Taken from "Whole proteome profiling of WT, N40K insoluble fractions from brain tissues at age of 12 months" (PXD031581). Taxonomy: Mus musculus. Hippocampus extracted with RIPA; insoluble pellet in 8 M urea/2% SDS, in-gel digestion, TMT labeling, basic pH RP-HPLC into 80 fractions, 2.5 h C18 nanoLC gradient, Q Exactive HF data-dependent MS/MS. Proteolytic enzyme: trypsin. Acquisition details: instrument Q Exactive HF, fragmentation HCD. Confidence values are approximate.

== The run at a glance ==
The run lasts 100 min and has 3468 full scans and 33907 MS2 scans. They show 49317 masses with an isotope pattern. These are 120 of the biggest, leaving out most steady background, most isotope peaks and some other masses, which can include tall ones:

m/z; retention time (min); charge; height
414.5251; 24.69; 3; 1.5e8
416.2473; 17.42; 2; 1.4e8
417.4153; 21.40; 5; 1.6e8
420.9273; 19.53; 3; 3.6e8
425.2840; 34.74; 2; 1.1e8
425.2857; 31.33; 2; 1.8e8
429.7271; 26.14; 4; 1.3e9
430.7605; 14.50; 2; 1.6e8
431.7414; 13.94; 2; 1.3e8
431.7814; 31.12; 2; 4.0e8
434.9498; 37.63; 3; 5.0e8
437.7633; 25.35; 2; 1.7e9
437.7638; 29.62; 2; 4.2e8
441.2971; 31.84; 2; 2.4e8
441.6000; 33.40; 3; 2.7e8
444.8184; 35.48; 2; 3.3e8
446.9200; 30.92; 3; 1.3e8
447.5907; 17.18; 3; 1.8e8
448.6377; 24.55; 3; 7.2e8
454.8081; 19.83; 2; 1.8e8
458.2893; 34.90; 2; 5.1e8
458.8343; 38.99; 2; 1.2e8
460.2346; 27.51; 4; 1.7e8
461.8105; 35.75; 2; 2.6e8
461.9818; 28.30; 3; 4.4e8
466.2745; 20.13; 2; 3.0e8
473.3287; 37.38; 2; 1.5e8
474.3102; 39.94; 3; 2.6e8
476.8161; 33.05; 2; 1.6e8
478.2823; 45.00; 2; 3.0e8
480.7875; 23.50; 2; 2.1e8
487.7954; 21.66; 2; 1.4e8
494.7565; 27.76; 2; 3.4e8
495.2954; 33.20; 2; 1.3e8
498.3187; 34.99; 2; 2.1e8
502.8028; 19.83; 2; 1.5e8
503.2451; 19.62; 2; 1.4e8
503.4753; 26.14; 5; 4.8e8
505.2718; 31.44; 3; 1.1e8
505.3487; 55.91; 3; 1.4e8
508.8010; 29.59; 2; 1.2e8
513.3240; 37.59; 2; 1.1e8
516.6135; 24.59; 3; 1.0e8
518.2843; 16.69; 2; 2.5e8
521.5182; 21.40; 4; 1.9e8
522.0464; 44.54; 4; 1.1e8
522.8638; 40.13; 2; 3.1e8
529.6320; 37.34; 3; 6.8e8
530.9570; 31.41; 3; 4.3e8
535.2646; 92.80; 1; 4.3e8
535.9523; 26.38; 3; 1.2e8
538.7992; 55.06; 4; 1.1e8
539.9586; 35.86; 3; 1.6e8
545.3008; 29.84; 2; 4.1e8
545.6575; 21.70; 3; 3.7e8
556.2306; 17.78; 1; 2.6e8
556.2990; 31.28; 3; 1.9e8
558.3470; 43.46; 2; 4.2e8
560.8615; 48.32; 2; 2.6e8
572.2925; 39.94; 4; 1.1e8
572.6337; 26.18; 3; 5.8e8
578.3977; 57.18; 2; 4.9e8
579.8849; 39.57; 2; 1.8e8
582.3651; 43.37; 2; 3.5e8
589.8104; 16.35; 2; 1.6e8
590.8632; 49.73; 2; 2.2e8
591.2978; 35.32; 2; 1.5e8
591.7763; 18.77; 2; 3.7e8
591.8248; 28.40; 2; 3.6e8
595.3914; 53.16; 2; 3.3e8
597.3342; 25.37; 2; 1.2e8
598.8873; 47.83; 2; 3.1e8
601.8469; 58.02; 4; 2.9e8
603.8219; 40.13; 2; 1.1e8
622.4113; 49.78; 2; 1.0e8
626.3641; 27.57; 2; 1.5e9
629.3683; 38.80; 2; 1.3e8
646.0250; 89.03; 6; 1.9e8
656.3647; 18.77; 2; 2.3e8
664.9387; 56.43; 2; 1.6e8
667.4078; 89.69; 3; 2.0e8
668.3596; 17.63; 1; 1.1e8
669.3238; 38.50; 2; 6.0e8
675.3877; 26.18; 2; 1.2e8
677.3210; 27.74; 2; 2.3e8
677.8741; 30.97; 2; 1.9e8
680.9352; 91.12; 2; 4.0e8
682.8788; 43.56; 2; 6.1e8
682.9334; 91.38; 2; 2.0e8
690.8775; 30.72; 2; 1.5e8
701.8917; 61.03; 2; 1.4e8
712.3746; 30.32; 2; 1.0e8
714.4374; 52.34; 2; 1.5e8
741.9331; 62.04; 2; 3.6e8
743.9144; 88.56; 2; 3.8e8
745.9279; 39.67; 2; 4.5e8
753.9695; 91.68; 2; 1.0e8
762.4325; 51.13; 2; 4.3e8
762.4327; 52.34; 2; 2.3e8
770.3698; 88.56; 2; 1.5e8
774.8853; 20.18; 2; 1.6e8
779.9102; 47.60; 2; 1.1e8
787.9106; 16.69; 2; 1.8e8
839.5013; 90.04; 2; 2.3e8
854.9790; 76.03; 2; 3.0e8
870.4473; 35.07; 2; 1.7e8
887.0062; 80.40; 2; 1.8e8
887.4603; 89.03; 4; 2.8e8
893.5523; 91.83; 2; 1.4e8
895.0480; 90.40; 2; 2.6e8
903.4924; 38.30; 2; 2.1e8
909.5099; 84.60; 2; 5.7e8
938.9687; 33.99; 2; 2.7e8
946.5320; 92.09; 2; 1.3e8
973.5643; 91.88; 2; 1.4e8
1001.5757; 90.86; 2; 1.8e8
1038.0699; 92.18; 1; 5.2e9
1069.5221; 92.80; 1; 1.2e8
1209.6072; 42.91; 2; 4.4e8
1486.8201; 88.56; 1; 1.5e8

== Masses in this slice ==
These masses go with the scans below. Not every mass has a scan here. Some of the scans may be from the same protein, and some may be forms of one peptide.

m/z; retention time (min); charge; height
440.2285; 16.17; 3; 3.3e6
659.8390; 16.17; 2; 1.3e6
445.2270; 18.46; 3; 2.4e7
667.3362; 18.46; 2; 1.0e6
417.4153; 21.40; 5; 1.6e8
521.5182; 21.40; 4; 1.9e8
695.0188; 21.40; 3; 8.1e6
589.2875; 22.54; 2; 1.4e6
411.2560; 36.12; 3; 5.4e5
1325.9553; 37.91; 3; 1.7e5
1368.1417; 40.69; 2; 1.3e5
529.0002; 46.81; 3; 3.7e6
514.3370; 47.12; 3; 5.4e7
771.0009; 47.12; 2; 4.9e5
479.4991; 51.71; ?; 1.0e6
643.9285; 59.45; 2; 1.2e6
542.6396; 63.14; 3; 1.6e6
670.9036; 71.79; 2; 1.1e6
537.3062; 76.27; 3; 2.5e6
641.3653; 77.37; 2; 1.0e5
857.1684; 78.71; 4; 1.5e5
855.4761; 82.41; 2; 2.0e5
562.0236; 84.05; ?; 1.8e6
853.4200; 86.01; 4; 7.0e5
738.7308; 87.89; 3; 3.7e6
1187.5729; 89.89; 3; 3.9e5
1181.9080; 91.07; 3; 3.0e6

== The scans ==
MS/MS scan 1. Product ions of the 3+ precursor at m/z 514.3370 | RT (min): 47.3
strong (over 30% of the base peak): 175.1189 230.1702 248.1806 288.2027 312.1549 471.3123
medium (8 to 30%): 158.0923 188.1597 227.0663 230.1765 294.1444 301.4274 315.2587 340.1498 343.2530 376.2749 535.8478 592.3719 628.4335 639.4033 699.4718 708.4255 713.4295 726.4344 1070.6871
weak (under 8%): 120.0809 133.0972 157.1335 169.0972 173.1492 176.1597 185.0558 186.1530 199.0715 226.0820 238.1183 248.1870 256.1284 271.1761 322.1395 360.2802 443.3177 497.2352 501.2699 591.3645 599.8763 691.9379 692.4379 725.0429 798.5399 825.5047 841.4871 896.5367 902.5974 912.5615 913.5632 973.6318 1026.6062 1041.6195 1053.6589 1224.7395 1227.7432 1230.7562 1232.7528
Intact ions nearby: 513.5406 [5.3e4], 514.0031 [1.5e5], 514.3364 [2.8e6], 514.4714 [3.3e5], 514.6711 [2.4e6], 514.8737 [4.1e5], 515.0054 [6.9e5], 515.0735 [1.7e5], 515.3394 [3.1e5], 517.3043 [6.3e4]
Sequences that fit: {"[TMT6plex]-LQPASVALRK[TMT6plex]": "99%"}
From: IQ motif and SEC7 domain-containing protein 2 (Iqsec2, Q5DU25)
Fragment annotation:
230.1702 cleaved tag
238.1183 int. PAS-H2O
256.1284 int. PAS
315.2587 a1
343.2530 b1
376.2749 y1
443.3177 a2
471.3123 b2
535.8478 y8^2
591.3645 y9-NH3^2
599.8763 y9^2
628.4335 y3-NH3
639.4033 b4
699.4718 y4-NH3
708.4255 b5-H2O
726.4344 b5
798.5399 y5-NH3
825.5047 b6
896.5367 b7
902.5974 y6
973.6318 y7
1053.6589 y8-NH3
1070.6871 y8

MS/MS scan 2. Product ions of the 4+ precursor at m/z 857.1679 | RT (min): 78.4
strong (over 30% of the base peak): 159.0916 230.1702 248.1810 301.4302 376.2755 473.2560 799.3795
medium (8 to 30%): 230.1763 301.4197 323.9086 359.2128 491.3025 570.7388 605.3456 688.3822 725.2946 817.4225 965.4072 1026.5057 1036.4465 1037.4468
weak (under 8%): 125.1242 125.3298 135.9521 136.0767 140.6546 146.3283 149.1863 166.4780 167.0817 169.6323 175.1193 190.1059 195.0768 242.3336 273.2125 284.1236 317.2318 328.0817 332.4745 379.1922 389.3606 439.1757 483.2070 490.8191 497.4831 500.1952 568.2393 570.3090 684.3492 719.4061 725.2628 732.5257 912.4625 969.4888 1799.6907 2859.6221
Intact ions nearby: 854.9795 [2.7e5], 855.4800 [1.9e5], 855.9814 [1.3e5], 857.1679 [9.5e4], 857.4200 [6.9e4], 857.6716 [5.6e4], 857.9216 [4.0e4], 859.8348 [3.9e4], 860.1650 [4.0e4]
Sequences that fit: {"[TMT6plex]-ENPNDLGGWAAHGDRESPADLLEM[Oxidation]NDK[TMT6plex]": "90%"}
From: Reticulon-3 (Rtn3, Q9ES97)
Fragment annotation:
159.0916 imm W
230.1702 cleaved tag
284.1236 int. PAD
359.2128 b1
376.2755 y1
473.2560 b2
491.3025 y2
570.3090 b3
605.3456 y3
684.3492 b4
688.3822 y4-CH4SO
799.3795 b5
817.4225 y5-CH4SO
912.4625 b6
969.4888 b7
1026.5057 b8

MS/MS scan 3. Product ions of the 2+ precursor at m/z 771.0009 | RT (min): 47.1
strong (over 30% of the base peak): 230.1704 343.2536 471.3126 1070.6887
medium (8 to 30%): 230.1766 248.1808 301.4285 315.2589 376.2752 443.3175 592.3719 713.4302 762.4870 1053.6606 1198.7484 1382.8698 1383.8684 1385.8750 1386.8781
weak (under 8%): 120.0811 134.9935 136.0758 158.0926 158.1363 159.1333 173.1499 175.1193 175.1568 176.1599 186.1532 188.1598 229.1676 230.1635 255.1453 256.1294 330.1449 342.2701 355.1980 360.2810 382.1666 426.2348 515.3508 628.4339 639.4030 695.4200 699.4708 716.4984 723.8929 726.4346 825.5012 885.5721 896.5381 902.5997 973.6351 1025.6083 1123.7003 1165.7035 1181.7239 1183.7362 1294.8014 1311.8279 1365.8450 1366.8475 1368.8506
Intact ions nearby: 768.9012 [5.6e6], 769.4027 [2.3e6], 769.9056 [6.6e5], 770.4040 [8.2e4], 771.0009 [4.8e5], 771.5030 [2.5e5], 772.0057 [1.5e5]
The same neutral mass as scan 1, at another charge and at about the same time. The peaks in common include scan 1's b4, b5, b6, b7, y1, y6, y7 and y8.
Sequences that fit: {"[TMT6plex]-LQPASVALRK[TMT6plex]": "99%"}
From: IQ motif and SEC7 domain-containing protein 2 (Iqsec2, Q5DU25)
Fragment annotation:
230.1704 cleaved tag
256.1294 int. PAS
315.2589 a1
343.2536 b1
355.1980 int. PASV
376.2752 y1
426.2348 int. PASVA
443.3175 a2
471.3126 b2
515.3508 y2-NH3
628.4339 y3-NH3
639.4030 b4
699.4708 y4-NH3
716.4984 y4
726.4346 b5
762.4870 precursor-NH3^2
825.5012 b6
885.5721 y6-NH3
896.5381 b7
902.5997 y6
973.6351 y7
1053.6606 y8-NH3
1070.6887 y8
1181.7239 y9-NH3
1198.7484 y9

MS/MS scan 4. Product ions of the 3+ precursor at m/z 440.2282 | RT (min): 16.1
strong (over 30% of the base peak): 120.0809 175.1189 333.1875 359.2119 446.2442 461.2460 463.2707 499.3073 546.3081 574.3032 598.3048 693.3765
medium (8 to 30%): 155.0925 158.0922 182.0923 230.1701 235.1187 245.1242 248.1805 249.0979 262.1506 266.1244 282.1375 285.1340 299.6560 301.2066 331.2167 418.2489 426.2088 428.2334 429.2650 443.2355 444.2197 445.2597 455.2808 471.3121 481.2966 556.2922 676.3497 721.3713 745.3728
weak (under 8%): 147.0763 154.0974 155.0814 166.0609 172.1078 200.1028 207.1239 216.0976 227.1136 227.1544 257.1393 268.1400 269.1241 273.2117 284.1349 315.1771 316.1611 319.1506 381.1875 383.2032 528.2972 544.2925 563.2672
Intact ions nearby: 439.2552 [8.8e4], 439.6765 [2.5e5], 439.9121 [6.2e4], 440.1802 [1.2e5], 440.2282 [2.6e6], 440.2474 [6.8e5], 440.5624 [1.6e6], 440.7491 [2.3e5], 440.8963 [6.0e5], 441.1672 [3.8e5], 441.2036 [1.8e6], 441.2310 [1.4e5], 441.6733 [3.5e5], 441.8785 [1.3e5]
Sequences that fit: {"[TMT6plex]-ESQFHQASR": "99%"}
From: IQ motif and SEC7 domain-containing protein 2 (Iqsec2, Q5DU25)
Fragment annotation:
120.0809 imm F
158.0922 y1-NH3
172.1078 int. QA-CO
175.1189 y1
200.1028 int. QA
216.0976 int. SQ
230.1701 cleaved tag
245.1242 y2-NH3
257.1393 int. FH-CO
262.1506 y2
266.1244 int. HQ
285.1340 int. FH
299.6560 y5^2
315.1771 y3-H2O
316.1611 y3-NH3
331.2167 a1
333.1875 y3
359.2119 b1
418.2489 a2
428.2334 b2-H2O
443.2355 y4-H2O
444.2197 y4-NH3
446.2442 b2
461.2460 y4
546.3081 a3
556.2922 b3-H2O
574.3032 b3
598.3048 y5
693.3765 a4
721.3713 b4
745.3728 y6

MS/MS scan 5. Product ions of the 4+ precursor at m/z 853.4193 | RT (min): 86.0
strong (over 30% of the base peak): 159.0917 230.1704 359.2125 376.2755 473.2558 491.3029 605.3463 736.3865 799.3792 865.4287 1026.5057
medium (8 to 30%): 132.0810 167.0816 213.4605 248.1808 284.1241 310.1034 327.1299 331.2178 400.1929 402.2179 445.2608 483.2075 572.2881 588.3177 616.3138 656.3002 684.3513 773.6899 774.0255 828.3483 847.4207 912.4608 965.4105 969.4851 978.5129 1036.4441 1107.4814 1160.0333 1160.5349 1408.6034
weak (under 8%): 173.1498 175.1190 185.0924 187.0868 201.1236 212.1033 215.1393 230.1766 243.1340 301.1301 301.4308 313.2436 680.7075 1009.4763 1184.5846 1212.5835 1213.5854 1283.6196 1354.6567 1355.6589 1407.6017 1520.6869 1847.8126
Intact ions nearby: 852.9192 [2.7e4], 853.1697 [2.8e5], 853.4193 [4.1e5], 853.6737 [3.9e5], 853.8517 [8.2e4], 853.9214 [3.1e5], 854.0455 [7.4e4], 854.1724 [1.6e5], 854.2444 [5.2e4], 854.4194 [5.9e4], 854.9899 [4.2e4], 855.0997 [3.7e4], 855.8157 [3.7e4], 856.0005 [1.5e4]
Sequences that fit: {"[TMT6plex]-ENPNDLGGWAAHGDRESPADLLEMNDK[TMT6plex] as its M+1 isotope": "99%"}
From: Reticulon-3 (Rtn3, Q9ES97)
Fragment annotation:
159.0917 imm W
167.0816 int. SP-H2O
185.0924 int. SP
212.1033 int. NP
215.1393 int. LE-CO
230.1704 cleaved tag
243.1340 int. LE
284.1241 int. PAD
301.1301 int. GGW
327.1299 int. PND
331.2178 a1
359.2125 b1
376.2755 y1
445.2608 a2
473.2558 b2
491.3029 y2
588.3177 y3-NH3
605.3463 y3
684.3513 b4
736.3865 y4
773.6899 b20^3
774.0255 b20^3 M+1
799.3792 b5
847.4207 y5-H2O
865.4287 y5
912.4608 b6
969.4851 b7
978.5129 y6
1009.4763 b8-NH3
1026.5057 b8
1160.0333 b20^2
1160.5349 b20^2 M+1
1184.5846 a9
1212.5835 b9
1213.5854 b9 M+1
1283.6196 b10
1354.6567 b11
1355.6589 b11 M+1

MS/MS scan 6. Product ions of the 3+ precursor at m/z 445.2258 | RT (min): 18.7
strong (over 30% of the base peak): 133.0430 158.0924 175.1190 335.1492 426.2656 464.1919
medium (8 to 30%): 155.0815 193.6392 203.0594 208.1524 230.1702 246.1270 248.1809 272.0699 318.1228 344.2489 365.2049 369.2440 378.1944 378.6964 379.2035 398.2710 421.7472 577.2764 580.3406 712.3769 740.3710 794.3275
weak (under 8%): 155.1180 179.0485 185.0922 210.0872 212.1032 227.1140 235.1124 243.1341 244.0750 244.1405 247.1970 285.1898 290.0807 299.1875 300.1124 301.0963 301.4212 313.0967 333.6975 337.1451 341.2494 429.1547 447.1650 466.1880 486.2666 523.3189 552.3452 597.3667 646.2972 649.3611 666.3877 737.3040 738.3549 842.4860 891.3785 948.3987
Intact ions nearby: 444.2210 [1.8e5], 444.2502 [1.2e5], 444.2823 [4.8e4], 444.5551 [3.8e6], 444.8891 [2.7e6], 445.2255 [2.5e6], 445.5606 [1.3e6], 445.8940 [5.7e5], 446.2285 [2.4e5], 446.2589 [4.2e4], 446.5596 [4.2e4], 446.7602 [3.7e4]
Sequences that fit: {"[TMT6plex]-RGPGC[Carbamidomethyl]LEC[Carbamidomethyl]R": "99%"}
From: IQ motif and SEC7 domain-containing protein 2 (Iqsec2, Q5DU25)
Fragment annotation:
133.0430 imm C(cam)
155.0815 int. GP
158.0924 y1-NH3
175.1190 y1
193.6392 b1^2
212.1032 int. GPG
230.1702 cleaved tag
243.1341 int. LE
272.0699 int. EC[Carbamidomethyl]-H2O
290.0807 int. EC[Carbamidomethyl]
299.1875 b4^2
318.1228 y2-NH3
335.1492 y2
379.2035 b5^2
426.2656 b2-NH3
447.1650 y3-NH3
464.1919 y3
466.1880 y8-NH3^2
523.3189 b3-NH3
577.2764 y4
580.3406 b4-NH3
597.3667 b4
737.3040 y5
740.3710 b5-NH3
794.3275 y6
891.3785 y7
948.3987 y8

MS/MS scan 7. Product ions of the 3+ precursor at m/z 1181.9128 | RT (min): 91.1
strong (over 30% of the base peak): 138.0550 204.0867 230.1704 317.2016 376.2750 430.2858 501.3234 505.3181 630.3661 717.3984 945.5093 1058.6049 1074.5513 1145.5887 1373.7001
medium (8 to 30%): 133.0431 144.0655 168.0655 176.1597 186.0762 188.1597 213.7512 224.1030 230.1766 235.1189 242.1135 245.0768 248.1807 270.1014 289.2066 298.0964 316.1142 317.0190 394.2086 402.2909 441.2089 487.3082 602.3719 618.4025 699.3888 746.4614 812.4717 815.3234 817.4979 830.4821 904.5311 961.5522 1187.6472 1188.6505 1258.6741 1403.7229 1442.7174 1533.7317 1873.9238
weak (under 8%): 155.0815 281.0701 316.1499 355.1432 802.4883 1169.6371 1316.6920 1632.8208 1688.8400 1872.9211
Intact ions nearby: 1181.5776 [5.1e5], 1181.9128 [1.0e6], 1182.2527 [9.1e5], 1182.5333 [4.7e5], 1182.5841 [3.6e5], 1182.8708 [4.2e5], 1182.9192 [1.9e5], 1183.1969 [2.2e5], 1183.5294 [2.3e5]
Sequences that fit: {"[TMT6plex]-SLAESIDEALN[Deamidated]C[Carbamidomethyl]HPSGPMSEEPGSAQLEK[TMT6plex] as its M+1 isotope": "85%"}
From: IQ motif and SEC7 domain-containing protein 2 (Iqsec2, Q5DU25)
Fragment annotation:
133.0431 imm C(cam)
155.0815 int. GP
224.1030 int. PSG-H2O
230.1704 cleaved tag
235.1189 int. HP
242.1135 int. PSG
245.0768 int. DE
270.1014 int. C[Carbamidomethyl]H-CO
289.2066 a1
298.0964 int. C[Carbamidomethyl]H
316.1142 int. DEA
316.1499 int. SID
317.2016 b1
376.2750 y1
402.2909 a2
430.2858 b2
441.2089 int. PGSAQ
487.3082 y2-H2O
501.3234 b3
505.3181 y2
602.3719 a4
618.4025 y3
630.3661 b4
699.3888 b5-H2O
717.3984 b5
746.4614 y4
802.4883 a6
812.4717 b6-H2O
817.4979 y5
830.4821 b6
904.5311 y6
945.5093 b7
961.5522 y7
1058.6049 y8
1074.5513 b8
1145.5887 b9
1169.6371 y9-H2O
1187.6472 y9
1188.6505 y9 M+1
1258.6741 b10
1316.6920 y10
1373.7001 b11
1403.7229 y11
1533.7317 b12
1688.8400 y14
1872.9211 y16
1873.9238 y16 M+1

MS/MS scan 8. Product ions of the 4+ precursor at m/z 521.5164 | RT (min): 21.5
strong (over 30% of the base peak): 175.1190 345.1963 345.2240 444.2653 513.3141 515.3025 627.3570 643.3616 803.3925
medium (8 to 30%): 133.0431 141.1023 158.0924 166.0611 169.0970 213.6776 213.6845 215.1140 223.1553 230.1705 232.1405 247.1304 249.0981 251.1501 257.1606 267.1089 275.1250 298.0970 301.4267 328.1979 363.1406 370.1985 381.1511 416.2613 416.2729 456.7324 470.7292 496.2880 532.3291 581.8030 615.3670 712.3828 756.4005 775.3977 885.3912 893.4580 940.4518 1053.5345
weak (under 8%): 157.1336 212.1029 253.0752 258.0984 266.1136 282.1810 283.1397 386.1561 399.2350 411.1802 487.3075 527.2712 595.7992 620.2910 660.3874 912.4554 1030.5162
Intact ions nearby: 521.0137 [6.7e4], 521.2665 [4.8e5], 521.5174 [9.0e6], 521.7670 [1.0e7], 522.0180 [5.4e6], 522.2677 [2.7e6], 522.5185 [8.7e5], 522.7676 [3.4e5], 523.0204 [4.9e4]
Sequences that fit: {"[TMT6plex]-DVAQC[Carbamidomethyl]HLHHENPALGR": "99%"}
From: IQ motif and SEC7 domain-containing protein 2 (Iqsec2, Q5DU25)
Fragment annotation:
133.0431 imm C(cam)
141.1023 int. PA-CO
158.0924 y1-NH3
169.0970 int. PA
175.1190 y1
212.1029 int. NP
215.1140 y2-NH3
223.1553 int. HL-CO
230.1705 cleaved tag
232.1405 y2
247.1304 int. HH-CO
249.0981 int. HE-H2O
251.1501 int. HL
257.1606 y5^2
267.1089 int. HE
275.1250 int. HH
282.1810 int. PAL
283.1397 int. NPA
298.0970 int. C[Carbamidomethyl]H
328.1979 y3-NH3
345.1963 b1
345.2240 y3
363.1406 int. HEN-H2O
381.1511 int. HEN
399.2350 y4-NH3
411.1802 int. C[Carbamidomethyl]HL
416.2613 y4
416.2729 a2
444.2653 b2
470.7292 b6^2
487.3075 a3
496.2880 y5-NH3
513.3141 y5
515.3025 b3
527.2712 b7^2
595.7992 b8^2
615.3670 a4
627.3570 y6
643.3616 b4
756.4005 y7
775.3977 a5
803.3925 b5
893.4580 y8
912.4554 a6
940.4518 b6
1030.5162 y9
1053.5345 b7

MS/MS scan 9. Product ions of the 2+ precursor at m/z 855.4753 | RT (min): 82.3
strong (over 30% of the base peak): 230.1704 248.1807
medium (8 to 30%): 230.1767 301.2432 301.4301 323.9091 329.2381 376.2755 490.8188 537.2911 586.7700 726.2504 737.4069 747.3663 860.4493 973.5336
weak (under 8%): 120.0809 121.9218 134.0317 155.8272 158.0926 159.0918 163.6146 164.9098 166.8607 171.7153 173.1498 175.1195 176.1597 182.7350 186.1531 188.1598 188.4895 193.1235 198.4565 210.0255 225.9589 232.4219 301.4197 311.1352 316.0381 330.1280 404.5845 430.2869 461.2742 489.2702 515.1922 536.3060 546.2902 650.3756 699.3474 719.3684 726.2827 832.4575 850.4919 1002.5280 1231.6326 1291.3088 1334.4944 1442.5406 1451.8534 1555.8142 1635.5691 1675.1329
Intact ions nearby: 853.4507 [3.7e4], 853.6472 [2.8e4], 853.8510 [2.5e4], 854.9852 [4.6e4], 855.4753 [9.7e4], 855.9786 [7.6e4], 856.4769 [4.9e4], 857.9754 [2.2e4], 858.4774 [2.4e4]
Sequences that fit: none found

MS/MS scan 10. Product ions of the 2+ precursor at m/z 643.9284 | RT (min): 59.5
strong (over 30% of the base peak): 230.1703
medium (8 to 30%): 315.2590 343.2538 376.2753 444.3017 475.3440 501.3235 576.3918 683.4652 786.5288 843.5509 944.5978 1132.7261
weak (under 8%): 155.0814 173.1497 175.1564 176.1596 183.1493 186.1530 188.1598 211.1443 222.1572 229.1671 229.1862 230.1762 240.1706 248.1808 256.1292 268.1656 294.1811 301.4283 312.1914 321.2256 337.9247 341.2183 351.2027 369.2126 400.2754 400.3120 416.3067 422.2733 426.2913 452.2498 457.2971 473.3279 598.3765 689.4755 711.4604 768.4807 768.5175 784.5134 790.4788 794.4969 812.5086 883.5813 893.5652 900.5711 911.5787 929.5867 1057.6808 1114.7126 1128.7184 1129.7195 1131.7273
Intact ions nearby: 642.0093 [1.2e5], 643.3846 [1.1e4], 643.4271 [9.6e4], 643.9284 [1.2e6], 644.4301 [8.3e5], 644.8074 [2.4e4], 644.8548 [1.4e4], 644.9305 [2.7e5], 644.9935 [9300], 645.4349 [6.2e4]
Sequences that fit: {"[TMT6plex]-ITGPITVK[TMT6plex]": "99%"}
From: Noelin-3 (Olfm3, P63056)
Fragment annotation:
155.0814 int. GP
183.1493 int. PI-CO
211.1443 int. PI
230.1703 cleaved tag
256.1292 int. TGP
268.1656 int. GPI
294.1811 int. PIT-H2O
312.1914 int. PIT
315.2590 a1
343.2538 b1
369.2126 int. TGPI
376.2753 y1
416.3067 a2
426.2913 b2-H2O
444.3017 b2
473.3279 a3
475.3440 y2
501.3235 b3
576.3918 y3
598.3765 b4
683.4652 a5
689.4755 y4
711.4604 b5
768.5175 y5-H2O
784.5134 a6
786.5288 y5
794.4969 b6-H2O
812.5086 b6
843.5509 y6
883.5813 a7
893.5652 b7-H2O
911.5787 b7
944.5978 y7

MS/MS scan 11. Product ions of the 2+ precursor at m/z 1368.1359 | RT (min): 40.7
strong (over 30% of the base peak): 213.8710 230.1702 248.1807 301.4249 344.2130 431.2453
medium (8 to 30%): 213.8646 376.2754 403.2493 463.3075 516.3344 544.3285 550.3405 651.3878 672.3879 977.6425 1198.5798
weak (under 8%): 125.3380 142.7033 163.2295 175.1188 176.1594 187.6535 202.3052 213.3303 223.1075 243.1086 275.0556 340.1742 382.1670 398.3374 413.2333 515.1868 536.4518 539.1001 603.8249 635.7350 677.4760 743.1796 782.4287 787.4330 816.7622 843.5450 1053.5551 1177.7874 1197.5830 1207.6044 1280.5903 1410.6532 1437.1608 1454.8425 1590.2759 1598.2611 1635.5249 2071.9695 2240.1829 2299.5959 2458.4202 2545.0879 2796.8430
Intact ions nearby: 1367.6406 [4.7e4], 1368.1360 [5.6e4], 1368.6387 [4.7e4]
Sequences that fit: {"[TMT6plex]-NSIQNQESYEDGPC[Carbamidomethyl]TMTSSK[TMT6plex] as its M+1 isotope": "55%", "[TMT6plex]-NSIQN[Deamidated]QESYEDGPC[Carbamidomethyl]TMTSSK[TMT6plex]": "30%", "[TMT6plex]-NSIQNQ[Deamidated]ESYEDGPC[Carbamidomethyl]TMTSSK[TMT6plex]": "10%"}
The extra dalton could be deamidation or an isotope peak.
From: Trafficking protein particle complex 8 (Trappc8, A0A286YCX6)
Fragment annotation, assuming the first:
230.1702 cleaved tag
344.2130 b1
376.2754 y1
403.2493 a2
413.2333 b2-H2O
431.2453 b2
463.3075 y2
516.3344 a3
544.3285 b3
550.3405 y3
651.3878 y4
672.3879 b4
782.4287 y5
1197.5830 y9
1198.5798 y9 M+1

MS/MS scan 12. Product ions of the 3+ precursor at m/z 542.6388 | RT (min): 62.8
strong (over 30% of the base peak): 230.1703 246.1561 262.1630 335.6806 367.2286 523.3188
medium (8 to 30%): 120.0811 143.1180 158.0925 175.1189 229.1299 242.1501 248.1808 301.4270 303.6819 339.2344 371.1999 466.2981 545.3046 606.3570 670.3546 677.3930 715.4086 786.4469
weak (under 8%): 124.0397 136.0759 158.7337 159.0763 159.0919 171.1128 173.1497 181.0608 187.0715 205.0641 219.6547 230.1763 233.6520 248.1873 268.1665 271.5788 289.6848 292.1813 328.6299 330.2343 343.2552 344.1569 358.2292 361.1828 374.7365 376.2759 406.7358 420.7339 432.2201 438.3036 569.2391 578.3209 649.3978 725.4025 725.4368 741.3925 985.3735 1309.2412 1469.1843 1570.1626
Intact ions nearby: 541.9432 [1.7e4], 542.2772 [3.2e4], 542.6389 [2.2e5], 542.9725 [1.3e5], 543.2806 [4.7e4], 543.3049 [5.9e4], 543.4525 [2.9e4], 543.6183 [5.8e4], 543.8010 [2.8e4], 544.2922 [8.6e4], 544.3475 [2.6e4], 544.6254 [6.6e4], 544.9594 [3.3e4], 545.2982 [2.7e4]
Sequences that fit: {"[TMT6plex]-HVGM[Oxidation]AVAGLLADAR": "99%"}
From: Proteasome subunit alpha type-3 (Psma3, O70435)
Fragment annotation:
143.1180 int. AV-CO
158.0925 y1-NH3
159.0763 int. AD-CO
171.1128 int. AV
175.1189 y1
187.0715 int. AD
205.0641 int. GM[Oxidation]
229.1299 y2-NH3
230.1703 cleaved tag
233.6520 b2^2
242.1501 int. AVA
246.1561 y2
262.1630 b3^2
335.6806 b4^2
339.2344 a1
344.1569 y3-NH3
361.1828 y3
367.2286 b1
371.1999 b5^2
420.7339 b6^2
432.2201 y4
438.3036 a2
466.2981 b2
523.3188 b3
545.3046 y5
606.3570 b4-CH4SO
670.3546 b4
677.3930 b5-CH4SO
715.4086 y7
741.3925 b5
786.4469 y8

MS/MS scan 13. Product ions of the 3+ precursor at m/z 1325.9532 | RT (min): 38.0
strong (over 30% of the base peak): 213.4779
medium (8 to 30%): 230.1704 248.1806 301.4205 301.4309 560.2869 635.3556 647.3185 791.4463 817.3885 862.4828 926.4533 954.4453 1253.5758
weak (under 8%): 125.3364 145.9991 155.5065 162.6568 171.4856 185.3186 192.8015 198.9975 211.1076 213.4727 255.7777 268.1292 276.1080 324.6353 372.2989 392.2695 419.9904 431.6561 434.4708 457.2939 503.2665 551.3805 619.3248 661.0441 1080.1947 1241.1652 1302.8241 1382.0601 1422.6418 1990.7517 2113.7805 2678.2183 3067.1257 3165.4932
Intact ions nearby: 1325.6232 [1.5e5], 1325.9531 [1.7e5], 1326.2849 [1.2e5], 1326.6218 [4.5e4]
Sequences that fit: unassigned

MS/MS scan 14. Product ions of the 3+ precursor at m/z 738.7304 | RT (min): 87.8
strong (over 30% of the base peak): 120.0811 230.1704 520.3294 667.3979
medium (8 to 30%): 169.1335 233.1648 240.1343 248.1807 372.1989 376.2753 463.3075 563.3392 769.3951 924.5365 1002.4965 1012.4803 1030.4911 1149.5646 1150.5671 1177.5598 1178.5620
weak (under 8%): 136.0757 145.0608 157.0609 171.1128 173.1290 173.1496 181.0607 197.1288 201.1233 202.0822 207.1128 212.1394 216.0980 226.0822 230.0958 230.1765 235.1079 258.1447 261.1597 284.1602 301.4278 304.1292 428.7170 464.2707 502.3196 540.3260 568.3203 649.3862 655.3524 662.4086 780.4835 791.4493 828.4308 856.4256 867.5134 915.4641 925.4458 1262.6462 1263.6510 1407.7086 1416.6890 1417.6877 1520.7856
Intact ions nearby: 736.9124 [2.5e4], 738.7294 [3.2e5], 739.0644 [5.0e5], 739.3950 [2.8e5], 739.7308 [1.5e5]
Sequences that fit: {"SQRPVSNSSSFLGSLFGSK[TMT6plex]": "99%"}
From: IQ motif and SEC7 domain-containing protein 2 (Iqsec2, Q5DU25)
Fragment annotation:
120.0811 imm F
145.0608 int. GS
169.1335 int. PV-CO
171.1128 int. LG
173.1290 int. SL-CO
197.1288 int. PV
201.1233 int. SL
202.0822 int. SN
207.1128 int. SF-CO
216.0980 b2
230.1704 cleaved tag
233.1648 int. FL-CO
235.1079 int. SF
240.1343 int. LGS-H2O
258.1447 int. LGS
261.1597 int. FL
284.1602 int. PVS
372.1989 b3
376.2753 y1
428.7170 b8^2
463.3075 y2
502.3196 y3-H2O
520.3294 y3
540.3260 a5
568.3203 b5
649.3862 y4-H2O
655.3524 b6
667.3979 y4
769.3951 b7
780.4835 y5
828.4308 a8
856.4256 b8
867.5134 y6
924.5365 y7
925.4458 b9-H2O
1002.4965 a10
1012.4803 b10-H2O
1030.4911 b10
1149.5646 a11
1150.5671 a11 M+1
1177.5598 b11
1178.5620 b11 M+1
1416.6890 b14-H2O
1417.6877 b14-H2O M+1

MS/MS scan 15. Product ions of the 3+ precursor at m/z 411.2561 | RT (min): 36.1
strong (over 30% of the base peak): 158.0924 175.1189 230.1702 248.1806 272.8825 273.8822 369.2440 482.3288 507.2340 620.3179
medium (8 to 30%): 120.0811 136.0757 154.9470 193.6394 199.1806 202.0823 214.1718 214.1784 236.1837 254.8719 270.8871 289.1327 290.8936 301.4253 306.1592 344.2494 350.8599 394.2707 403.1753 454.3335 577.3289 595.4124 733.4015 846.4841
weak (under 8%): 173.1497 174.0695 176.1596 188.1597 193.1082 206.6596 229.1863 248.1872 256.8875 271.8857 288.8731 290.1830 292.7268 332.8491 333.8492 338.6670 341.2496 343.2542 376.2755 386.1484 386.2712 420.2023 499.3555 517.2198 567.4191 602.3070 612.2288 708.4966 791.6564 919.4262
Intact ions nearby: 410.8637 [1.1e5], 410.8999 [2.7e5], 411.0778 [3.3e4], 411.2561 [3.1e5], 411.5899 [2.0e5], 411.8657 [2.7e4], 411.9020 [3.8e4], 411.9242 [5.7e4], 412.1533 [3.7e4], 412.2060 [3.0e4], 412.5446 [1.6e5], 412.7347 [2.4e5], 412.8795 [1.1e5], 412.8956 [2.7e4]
Sequences that fit: {"[TMT6plex]-RIILSNMR": "99%"}
From: IQ motif and SEC7 domain-containing protein 2 (Iqsec2, Q5DU25)
Fragment annotation:
158.0924 y1-NH3
175.1189 y1
193.6394 b1^2
230.1702 cleaved tag
289.1327 y2-NH3
306.1592 y2
386.2712 b1
403.1753 y3-NH3
420.2023 y3
482.3288 b2-NH3
499.3555 b2
507.2340 y4
595.4124 b3-NH3
602.3070 y5-H2O
620.3179 y5
708.4966 b4-NH3
733.4015 y6
846.4841 y7

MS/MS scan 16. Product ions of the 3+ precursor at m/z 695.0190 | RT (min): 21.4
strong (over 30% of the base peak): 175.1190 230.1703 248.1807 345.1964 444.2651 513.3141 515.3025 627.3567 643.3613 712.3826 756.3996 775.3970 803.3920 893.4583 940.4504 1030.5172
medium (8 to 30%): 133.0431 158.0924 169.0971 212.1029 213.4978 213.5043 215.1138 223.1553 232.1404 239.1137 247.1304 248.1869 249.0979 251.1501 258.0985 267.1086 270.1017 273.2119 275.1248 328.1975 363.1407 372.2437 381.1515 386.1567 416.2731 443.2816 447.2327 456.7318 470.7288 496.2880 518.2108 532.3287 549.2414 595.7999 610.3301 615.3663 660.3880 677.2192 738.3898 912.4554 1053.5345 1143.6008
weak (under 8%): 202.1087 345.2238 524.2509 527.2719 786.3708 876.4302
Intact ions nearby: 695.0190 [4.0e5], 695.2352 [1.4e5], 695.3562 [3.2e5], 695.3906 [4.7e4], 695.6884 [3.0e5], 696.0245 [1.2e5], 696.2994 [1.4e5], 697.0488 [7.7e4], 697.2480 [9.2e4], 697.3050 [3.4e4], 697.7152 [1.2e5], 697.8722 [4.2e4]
Same neutral mass as scan 8, in a different charge state and at about the same time. The peaks in common include scan 8's y1, y2, y3, y5, y6, y7, y8 and y9.
Sequences that fit: {"[TMT6plex]-DVAQC[Carbamidomethyl]HLHHENPALGR": "99%"}
From: IQ motif and SEC7 domain-containing protein 2 (Iqsec2, Q5DU25)
Fragment annotation:
133.0431 imm C(cam)
158.0924 y1-NH3
169.0971 int. PA
175.1190 y1
212.1029 int. NP
215.1138 y2-NH3
223.1553 int. HL-CO
230.1703 cleaved tag
232.1404 y2
239.1137 int. HE-CO
247.1304 int. HH-CO
249.0979 int. HE-H2O
251.1501 int. HL
267.1086 int. HE
275.1248 int. HH
328.1975 y3-NH3
345.1964 b1
345.2238 y3
363.1407 int. HEN-H2O
381.1515 int. HEN
416.2731 a2
444.2651 b2
447.2327 y8^2
470.7288 b6^2
496.2880 y5-NH3
513.3141 y5
515.3025 b3
518.2108 int. HHEN
527.2719 b7^2
595.7999 b8^2
610.3301 y6-NH3
615.3663 a4
627.3567 y6
643.3613 b4
738.3898 y7-H2O
756.3996 y7
775.3970 a5
786.3708 b5-NH3
803.3920 b5
876.4302 y8-NH3
893.4583 y8
912.4554 a6
940.4504 b6
1030.5172 y9
1053.5345 b7
1143.6008 y10

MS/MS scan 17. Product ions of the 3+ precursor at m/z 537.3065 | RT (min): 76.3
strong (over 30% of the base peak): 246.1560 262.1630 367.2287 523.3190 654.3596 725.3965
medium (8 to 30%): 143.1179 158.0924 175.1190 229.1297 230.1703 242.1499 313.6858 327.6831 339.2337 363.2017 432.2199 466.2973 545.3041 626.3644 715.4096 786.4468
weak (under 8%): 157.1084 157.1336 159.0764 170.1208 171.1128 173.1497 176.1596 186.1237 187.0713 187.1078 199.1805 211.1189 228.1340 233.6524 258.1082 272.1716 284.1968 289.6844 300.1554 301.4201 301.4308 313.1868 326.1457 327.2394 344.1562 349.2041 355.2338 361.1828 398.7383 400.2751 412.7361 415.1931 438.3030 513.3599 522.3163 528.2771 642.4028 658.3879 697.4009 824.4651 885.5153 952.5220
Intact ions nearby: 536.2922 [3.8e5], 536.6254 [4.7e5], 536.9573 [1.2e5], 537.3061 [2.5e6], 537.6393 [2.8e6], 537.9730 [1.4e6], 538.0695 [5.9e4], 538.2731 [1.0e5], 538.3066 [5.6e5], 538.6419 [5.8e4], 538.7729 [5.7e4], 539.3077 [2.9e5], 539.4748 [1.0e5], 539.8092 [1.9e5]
Against scan 12, this peptide measures about 16.00 Da lighter. Shared peaks include that scan's b3^2, y1, y2, y3, y4, y5, y7 and y8. Moved by the same mass, divided by the ion's charge: scan 12's b4 to 654.3596, b4^2 to 327.6831, b5 to 725.3965, b5^2 to 363.2017, b6^2 to 412.7361.
Sequences that fit: {"[TMT6plex]-HVGMAVAGLLADAR": "99%"}
From: Proteasome subunit alpha type-3 (Psma3, O70435)
Fragment annotation:
143.1179 int. AV-CO
157.1084 y1-H2O
158.0924 y1-NH3
159.0764 int. AD-CO
171.1128 int. AV
175.1190 y1
187.0713 int. AD
228.1340 int. VAG
229.1297 y2-NH3
230.1703 cleaved tag
233.6524 b2^2
242.1499 int. AVA
246.1560 y2
258.1082 int. ADA
262.1630 b3^2
284.1968 int. GLL
300.1554 int. LAD
327.6831 b4^2
339.2337 a1
344.1562 y3-NH3
349.2041 y7-H2O^2
355.2338 int. AGLL
361.1828 y3
363.2017 b5^2
367.2287 b1
412.7361 b6^2
415.1931 y4-NH3
432.2199 y4
438.3030 a2
466.2973 b2
523.3190 b3
528.2771 y5-NH3
545.3041 y5
626.3644 a4
654.3596 b4
658.3879 y6
697.4009 y7-H2O
715.4096 y7
725.3965 b5
786.4468 y8
824.4651 b6
885.5153 y9
952.5220 b8

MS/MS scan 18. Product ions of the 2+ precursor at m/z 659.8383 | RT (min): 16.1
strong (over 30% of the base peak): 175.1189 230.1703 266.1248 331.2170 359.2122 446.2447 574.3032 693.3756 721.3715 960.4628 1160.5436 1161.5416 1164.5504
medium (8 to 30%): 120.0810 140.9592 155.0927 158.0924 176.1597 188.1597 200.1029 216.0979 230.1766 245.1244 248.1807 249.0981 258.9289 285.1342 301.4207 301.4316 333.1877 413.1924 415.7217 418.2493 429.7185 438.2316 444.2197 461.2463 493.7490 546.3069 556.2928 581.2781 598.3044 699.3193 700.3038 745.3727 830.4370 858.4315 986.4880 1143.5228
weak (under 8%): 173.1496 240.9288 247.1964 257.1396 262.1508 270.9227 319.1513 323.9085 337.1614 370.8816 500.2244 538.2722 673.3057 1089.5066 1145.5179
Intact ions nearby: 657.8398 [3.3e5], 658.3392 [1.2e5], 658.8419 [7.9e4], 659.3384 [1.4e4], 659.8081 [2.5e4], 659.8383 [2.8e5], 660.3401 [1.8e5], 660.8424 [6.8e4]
The same neutral mass as scan 4, in a different charge state and at about the same time. Recurring here: scan 4's b3, b4, y1, y2, y3, y4, y5 and y6.
Sequences that fit: {"[TMT6plex]-ESQFHQASR": "99%"}
From: IQ motif and SEC7 domain-containing protein 2 (Iqsec2, Q5DU25)
Fragment annotation:
120.0810 imm F
158.0924 y1-NH3
175.1189 y1
200.1029 int. QA
216.0979 int. SQ
230.1703 cleaved tag
245.1244 y2-NH3
257.1396 int. FH-CO
262.1508 y2
266.1248 int. HQ
285.1342 int. FH
331.2170 a1
333.1877 y3
337.1614 int. HQA
359.2122 b1
413.1924 int. QFH
418.2493 a2
429.7185 b5^2
444.2197 y4-NH3
446.2447 b2
461.2463 y4
493.7490 b6^2
500.2244 int. SQFH
546.3069 a3
556.2928 b3-H2O
574.3032 b3
581.2781 y5-NH3
598.3044 y5
693.3756 a4
721.3715 b4
745.3727 y6
830.4370 a5
858.4315 b5
960.4628 y8
986.4880 b6

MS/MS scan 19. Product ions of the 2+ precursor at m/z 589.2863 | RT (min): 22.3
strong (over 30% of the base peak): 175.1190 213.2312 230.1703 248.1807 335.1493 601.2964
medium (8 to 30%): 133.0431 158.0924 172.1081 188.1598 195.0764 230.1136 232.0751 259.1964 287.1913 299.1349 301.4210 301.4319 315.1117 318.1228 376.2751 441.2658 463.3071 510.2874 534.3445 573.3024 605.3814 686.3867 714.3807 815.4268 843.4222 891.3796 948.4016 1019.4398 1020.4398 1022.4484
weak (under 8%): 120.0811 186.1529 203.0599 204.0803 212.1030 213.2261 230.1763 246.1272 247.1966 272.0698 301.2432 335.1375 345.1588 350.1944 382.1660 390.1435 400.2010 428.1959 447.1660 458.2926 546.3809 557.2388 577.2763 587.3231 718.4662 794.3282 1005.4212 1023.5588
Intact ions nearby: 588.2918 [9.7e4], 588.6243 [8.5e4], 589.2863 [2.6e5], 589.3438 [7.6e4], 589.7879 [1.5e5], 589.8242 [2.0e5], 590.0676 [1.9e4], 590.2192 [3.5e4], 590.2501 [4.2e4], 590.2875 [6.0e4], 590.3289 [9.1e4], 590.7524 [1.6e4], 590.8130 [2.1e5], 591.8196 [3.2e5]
Relative to scan 6, this peptide measures about 156.10 Da lighter. The peaks in common include that scan's y1, y2, y4, y6 and y7. Moved by the same mass: scan 6's b4 to 441.2658 (b3 here).
Sequences that fit: {"[TMT6plex]-GPGC[Carbamidomethyl]LEC[Carbamidomethyl]R": "99%"}
From: IQ motif and SEC7 domain-containing protein 2 (Iqsec2, Q5DU25)
Fragment annotation:
133.0431 imm C(cam)
158.0924 y1-NH3
175.1190 y1
230.1703 cleaved tag
259.1964 a1
287.1913 b1
315.1117 int. PGC[Carbamidomethyl]
318.1228 y2-NH3
335.1493 y2
428.1959 int. PGC[Carbamidomethyl]L
441.2658 b3
447.1660 y3-NH3
557.2388 int. PGC[Carbamidomethyl]LE
573.3024 a4
577.2763 y4
601.2964 b4
686.3867 a5
714.3807 b5
794.3282 y6
815.4268 a6
843.4222 b6
891.3796 y7

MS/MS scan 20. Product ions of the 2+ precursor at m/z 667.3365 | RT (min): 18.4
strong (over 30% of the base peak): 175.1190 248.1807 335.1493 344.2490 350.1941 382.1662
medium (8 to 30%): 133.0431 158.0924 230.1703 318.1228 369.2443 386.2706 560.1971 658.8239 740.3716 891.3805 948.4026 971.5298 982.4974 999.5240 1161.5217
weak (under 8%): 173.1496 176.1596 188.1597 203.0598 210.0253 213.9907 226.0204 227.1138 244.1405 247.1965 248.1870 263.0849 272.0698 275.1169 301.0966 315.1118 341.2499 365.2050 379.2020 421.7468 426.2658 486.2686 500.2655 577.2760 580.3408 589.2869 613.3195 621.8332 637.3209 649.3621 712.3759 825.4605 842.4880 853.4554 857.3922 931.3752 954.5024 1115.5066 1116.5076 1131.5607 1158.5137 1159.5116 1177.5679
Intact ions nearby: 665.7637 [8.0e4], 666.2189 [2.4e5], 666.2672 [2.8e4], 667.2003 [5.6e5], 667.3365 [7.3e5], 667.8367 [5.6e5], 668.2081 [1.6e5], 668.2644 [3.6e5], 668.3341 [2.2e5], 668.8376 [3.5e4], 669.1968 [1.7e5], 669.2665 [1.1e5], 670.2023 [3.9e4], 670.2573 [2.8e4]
Same neutral mass as scan 6, at another charge and at about the same time. Recurring here: scan 6's b5^2, y1, y2, y4, y7 and y8.
Sequences that fit: {"[TMT6plex]-RGPGC[Carbamidomethyl]LEC[Carbamidomethyl]R": "99%"}
From: IQ motif and SEC7 domain-containing protein 2 (Iqsec2, Q5DU25)
Fragment annotation:
133.0431 imm C(cam)
158.0924 y1-NH3
175.1190 y1
230.1703 cleaved tag
315.1118 int. PGC[Carbamidomethyl]
318.1228 y2-NH3
335.1493 y2
379.2020 b5^2
386.2706 b1
426.2658 b2-NH3
500.2655 b7^2
577.2760 y4
580.3408 b4-NH3
658.8239 precursor-NH3^2
740.3716 b5-NH3
853.4554 b6-NH3
891.3805 y7
931.3752 y8-NH3
948.4026 y8
971.5298 a7
982.4974 b7-NH3
999.5240 b7

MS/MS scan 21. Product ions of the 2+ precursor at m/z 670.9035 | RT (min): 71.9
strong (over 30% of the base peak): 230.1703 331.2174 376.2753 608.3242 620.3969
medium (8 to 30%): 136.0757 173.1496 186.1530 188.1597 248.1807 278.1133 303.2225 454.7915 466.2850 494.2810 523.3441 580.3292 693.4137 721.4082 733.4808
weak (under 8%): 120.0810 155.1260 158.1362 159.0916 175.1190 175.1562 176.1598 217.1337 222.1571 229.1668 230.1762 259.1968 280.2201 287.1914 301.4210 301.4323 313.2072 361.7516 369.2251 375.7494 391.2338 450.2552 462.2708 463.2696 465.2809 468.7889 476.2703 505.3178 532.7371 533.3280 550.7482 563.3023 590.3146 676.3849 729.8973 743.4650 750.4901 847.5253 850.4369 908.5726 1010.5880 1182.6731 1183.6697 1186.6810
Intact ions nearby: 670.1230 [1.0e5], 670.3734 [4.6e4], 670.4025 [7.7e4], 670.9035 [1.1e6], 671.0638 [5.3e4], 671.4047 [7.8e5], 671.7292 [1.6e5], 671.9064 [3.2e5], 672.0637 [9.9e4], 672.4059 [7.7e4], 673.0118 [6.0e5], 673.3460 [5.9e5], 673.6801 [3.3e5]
Sequences that fit: {"[TMT6plex]-TYNLPFK[TMT6plex]": "99%"}
From: Noelin-3 (Olfm3, P63056)
Fragment annotation:
120.0810 imm F
136.0757 imm Y
230.1703 cleaved tag
278.1133 int. YN
303.2225 a1
331.2174 b1
376.2753 y1
466.2850 a2
476.2703 b2-H2O
494.2810 b2
523.3441 y2
580.3292 a3
590.3146 b3-H2O
608.3242 b3
620.3969 y3
693.4137 a4
721.4082 b4
733.4808 y4
847.5253 y5
1010.5880 y6

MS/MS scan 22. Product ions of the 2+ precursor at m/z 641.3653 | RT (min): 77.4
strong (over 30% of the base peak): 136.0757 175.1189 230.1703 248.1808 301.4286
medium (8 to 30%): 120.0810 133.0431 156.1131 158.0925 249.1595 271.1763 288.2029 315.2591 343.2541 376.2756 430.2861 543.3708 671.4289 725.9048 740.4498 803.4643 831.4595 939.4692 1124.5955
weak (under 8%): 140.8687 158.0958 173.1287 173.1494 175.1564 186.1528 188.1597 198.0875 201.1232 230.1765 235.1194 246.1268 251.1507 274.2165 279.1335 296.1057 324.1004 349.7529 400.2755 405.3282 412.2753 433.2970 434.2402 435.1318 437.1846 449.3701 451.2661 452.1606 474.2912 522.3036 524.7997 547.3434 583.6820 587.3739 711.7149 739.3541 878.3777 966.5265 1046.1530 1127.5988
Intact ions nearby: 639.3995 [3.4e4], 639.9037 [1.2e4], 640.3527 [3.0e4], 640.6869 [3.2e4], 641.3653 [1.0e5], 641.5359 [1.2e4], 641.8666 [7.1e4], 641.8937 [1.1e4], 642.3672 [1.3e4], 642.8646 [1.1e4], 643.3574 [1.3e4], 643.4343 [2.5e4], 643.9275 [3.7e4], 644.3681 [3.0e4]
Sequences that fit: {"[TMT6plex]-LSIQC[Carbamidomethyl]YLR": "99%"}
From: Hydroxymethylglutaryl-CoA synthase, mitochondrial (Hmgcs2, P54869)
Fragment annotation:
133.0431 imm C(cam)
136.0757 imm Y
158.0925 y1-NH3
173.1287 int. SI-CO
175.1189 y1
201.1232 int. SI
230.1703 cleaved tag
271.1763 y2-NH3
288.2029 y2
296.1057 int. C[Carbamidomethyl]Y-CO
315.2591 a1
324.1004 int. C[Carbamidomethyl]Y
343.2541 b1
412.2753 b2-H2O
430.2861 b2
434.2402 y3-NH3
437.1846 int. C[Carbamidomethyl]YL
451.2661 y3
452.1606 int. QC[Carbamidomethyl]Y
543.3708 b3
671.4289 b4
739.3541 y5
803.4643 a5
831.4595 b5
939.4692 y7

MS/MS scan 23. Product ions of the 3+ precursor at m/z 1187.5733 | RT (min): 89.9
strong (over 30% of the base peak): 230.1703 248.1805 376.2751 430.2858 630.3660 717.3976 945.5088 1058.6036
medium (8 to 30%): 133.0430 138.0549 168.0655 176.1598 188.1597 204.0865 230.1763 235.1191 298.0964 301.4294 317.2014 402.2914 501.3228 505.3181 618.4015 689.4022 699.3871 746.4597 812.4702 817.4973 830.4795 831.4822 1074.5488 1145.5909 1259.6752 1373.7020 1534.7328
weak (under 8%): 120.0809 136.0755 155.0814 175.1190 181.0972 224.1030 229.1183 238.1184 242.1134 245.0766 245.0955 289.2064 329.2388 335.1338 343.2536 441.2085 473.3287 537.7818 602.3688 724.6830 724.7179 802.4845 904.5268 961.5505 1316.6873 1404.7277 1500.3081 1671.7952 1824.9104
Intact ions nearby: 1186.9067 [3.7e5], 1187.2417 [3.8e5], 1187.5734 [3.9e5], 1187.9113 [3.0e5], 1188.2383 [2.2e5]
Sequences that fit: {"[TMT6plex]-SLAESIDEALN[Deamidated]C[Carbamidomethyl]HPSGPM[Oxidation]SEEPGSAQLEK[TMT6plex] as its M+2 isotope": "90%"}
From: IQ motif and SEC7 domain-containing protein 2 (Iqsec2, Q5DU25)
Fragment annotation:
133.0430 imm C(cam)
155.0814 int. GP
224.1030 int. PSG-H2O
229.1183 int. ID
230.1703 cleaved tag
235.1191 int. HP
242.1134 int. PSG
245.0766 int. DE
245.0955 int. PM[Oxidation]
289.2064 a1
298.0964 int. C[Carbamidomethyl]H
317.2014 b1
376.2751 y1
402.2914 a2
430.2858 b2
441.2085 int. PGSAQ
473.3287 a3
501.3228 b3
505.3181 y2
602.3688 a4
618.4015 y3
630.3660 b4
689.4022 a5
699.3871 b5-H2O
717.3976 b5
746.4597 y4
802.4845 a6
812.4702 b6-H2O
817.4973 y5
830.4795 b6
831.4822 b6 M+1
904.5268 y6
945.5088 b7
961.5505 y7
1058.6036 y8
1074.5488 b8
1145.5909 b9
1316.6873 y10
1373.7020 b11
1824.9104 y16-CH4SO

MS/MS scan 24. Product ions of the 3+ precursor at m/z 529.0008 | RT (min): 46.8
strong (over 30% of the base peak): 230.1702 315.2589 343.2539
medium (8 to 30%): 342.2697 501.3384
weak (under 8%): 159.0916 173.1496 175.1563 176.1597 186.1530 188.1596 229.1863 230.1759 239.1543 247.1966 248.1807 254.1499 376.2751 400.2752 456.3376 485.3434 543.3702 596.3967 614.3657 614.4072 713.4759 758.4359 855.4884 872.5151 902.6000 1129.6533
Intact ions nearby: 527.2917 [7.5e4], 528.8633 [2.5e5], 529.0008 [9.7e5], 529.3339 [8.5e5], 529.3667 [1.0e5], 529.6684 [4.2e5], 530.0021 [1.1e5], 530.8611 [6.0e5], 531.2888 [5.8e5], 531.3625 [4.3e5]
Sequences that fit: {"[TMT6plex]-LLSAVPGGERK[TMT6plex]": "99%"}
From: IQ motif and SEC7 domain-containing protein 2 (Iqsec2, Q5DU25)
Fragment annotation:
230.1702 cleaved tag
254.1499 int. VPG
315.2589 a1
343.2539 b1
376.2751 y1
456.3376 b2
543.3702 b3
596.3967 b4-H2O
614.4072 b4
713.4759 b5
758.4359 y5-NH3
855.4884 y6-NH3
872.5151 y6
1129.6533 y9

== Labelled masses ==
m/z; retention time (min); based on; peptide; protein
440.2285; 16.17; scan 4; [TMT6plex]-ESQFHQASR; Iqsec2
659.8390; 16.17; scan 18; [TMT6plex]-ESQFHQASR; Iqsec2
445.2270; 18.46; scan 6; [TMT6plex]-RGPGC[Carbamidomethyl]LEC[Carbamidomethyl]R; Iqsec2
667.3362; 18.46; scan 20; [TMT6plex]-RGPGC[Carbamidomethyl]LEC[Carbamidomethyl]R; Iqsec2
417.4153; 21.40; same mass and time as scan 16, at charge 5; [TMT6plex]-DVAQC[Carbamidomethyl]HLHHENPALGR; Iqsec2
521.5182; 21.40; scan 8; [TMT6plex]-DVAQC[Carbamidomethyl]HLHHENPALGR; Iqsec2
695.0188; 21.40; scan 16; [TMT6plex]-DVAQC[Carbamidomethyl]HLHHENPALGR; Iqsec2
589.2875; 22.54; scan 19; [TMT6plex]-GPGC[Carbamidomethyl]LEC[Carbamidomethyl]R; Iqsec2
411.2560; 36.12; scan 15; [TMT6plex]-RIILSNMR; Iqsec2
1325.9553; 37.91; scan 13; unknown; -
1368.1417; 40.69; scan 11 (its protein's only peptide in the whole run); [TMT6plex]-NSIQNQESYEDGPC[Carbamidomethyl]TMTSSK[TMT6plex] as its M+1 isotope (uncertain); Trappc8 (rests on one peptide)
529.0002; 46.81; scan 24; [TMT6plex]-LLSAVPGGERK[TMT6plex]; Iqsec2
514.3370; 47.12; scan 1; [TMT6plex]-LQPASVALRK[TMT6plex]; Iqsec2
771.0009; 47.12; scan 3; [TMT6plex]-LQPASVALRK[TMT6plex]; Iqsec2
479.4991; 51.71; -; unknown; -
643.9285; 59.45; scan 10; [TMT6plex]-ITGPITVK[TMT6plex]; Olfm3
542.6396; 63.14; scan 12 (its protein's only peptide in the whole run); [TMT6plex]-HVGM[Oxidation]AVAGLLADAR; Psma3 (rests on one peptide)
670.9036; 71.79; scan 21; [TMT6plex]-TYNLPFK[TMT6plex]; Olfm3
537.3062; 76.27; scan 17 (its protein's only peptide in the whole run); [TMT6plex]-HVGMAVAGLLADAR; Psma3 (rests on one peptide)
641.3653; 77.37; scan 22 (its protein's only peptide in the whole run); [TMT6plex]-LSIQC[Carbamidomethyl]YLR; Hmgcs2 (rests on one peptide)
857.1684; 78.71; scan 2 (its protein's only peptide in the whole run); [TMT6plex]-ENPNDLGGWAAHGDRESPADLLEM[Oxidation]NDK[TMT6plex]; Rtn3 (rests on one peptide)
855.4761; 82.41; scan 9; unknown; -
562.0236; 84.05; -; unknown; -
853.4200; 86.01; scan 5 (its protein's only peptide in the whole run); [TMT6plex]-ENPNDLGGWAAHGDRESPADLLEMNDK[TMT6plex] as its M+1 isotope; Rtn3 (rests on one peptide)
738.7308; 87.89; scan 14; SQRPVSNSSSFLGSLFGSK[TMT6plex]; Iqsec2
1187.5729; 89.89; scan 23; [TMT6plex]-SLAESIDEALN[Deamidated]C[Carbamidomethyl]HPSGPM[Oxidation]SEEPGSAQLEK[TMT6plex] as its M+2 isotope; Iqsec2
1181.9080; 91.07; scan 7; [TMT6plex]-SLAESIDEALN[Deamidated]C[Carbamidomethyl]HPSGPMSEEPGSAQLEK[TMT6plex] as its M+1 isotope; Iqsec2

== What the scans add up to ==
- Scans 1, 3, 4, 6, 7, 8, 14, 15, 16, 18, 19, 20, 23 and 24: 9 peptides of IQ motif and SEC7 domain-containing protein 2 (Iqsec2, Q5DU25). These scans cover residues 104-112, 153-168, 288-297, 372-379, 460-488, 564-572, 1036-1046 and 1184-1202 of its 1478 residues.
- Scans 10 and 21: 2 peptides of Noelin-3 (Olfm3, P63056). These scans cover residues 225-232 and 283-289 of its 478 residues.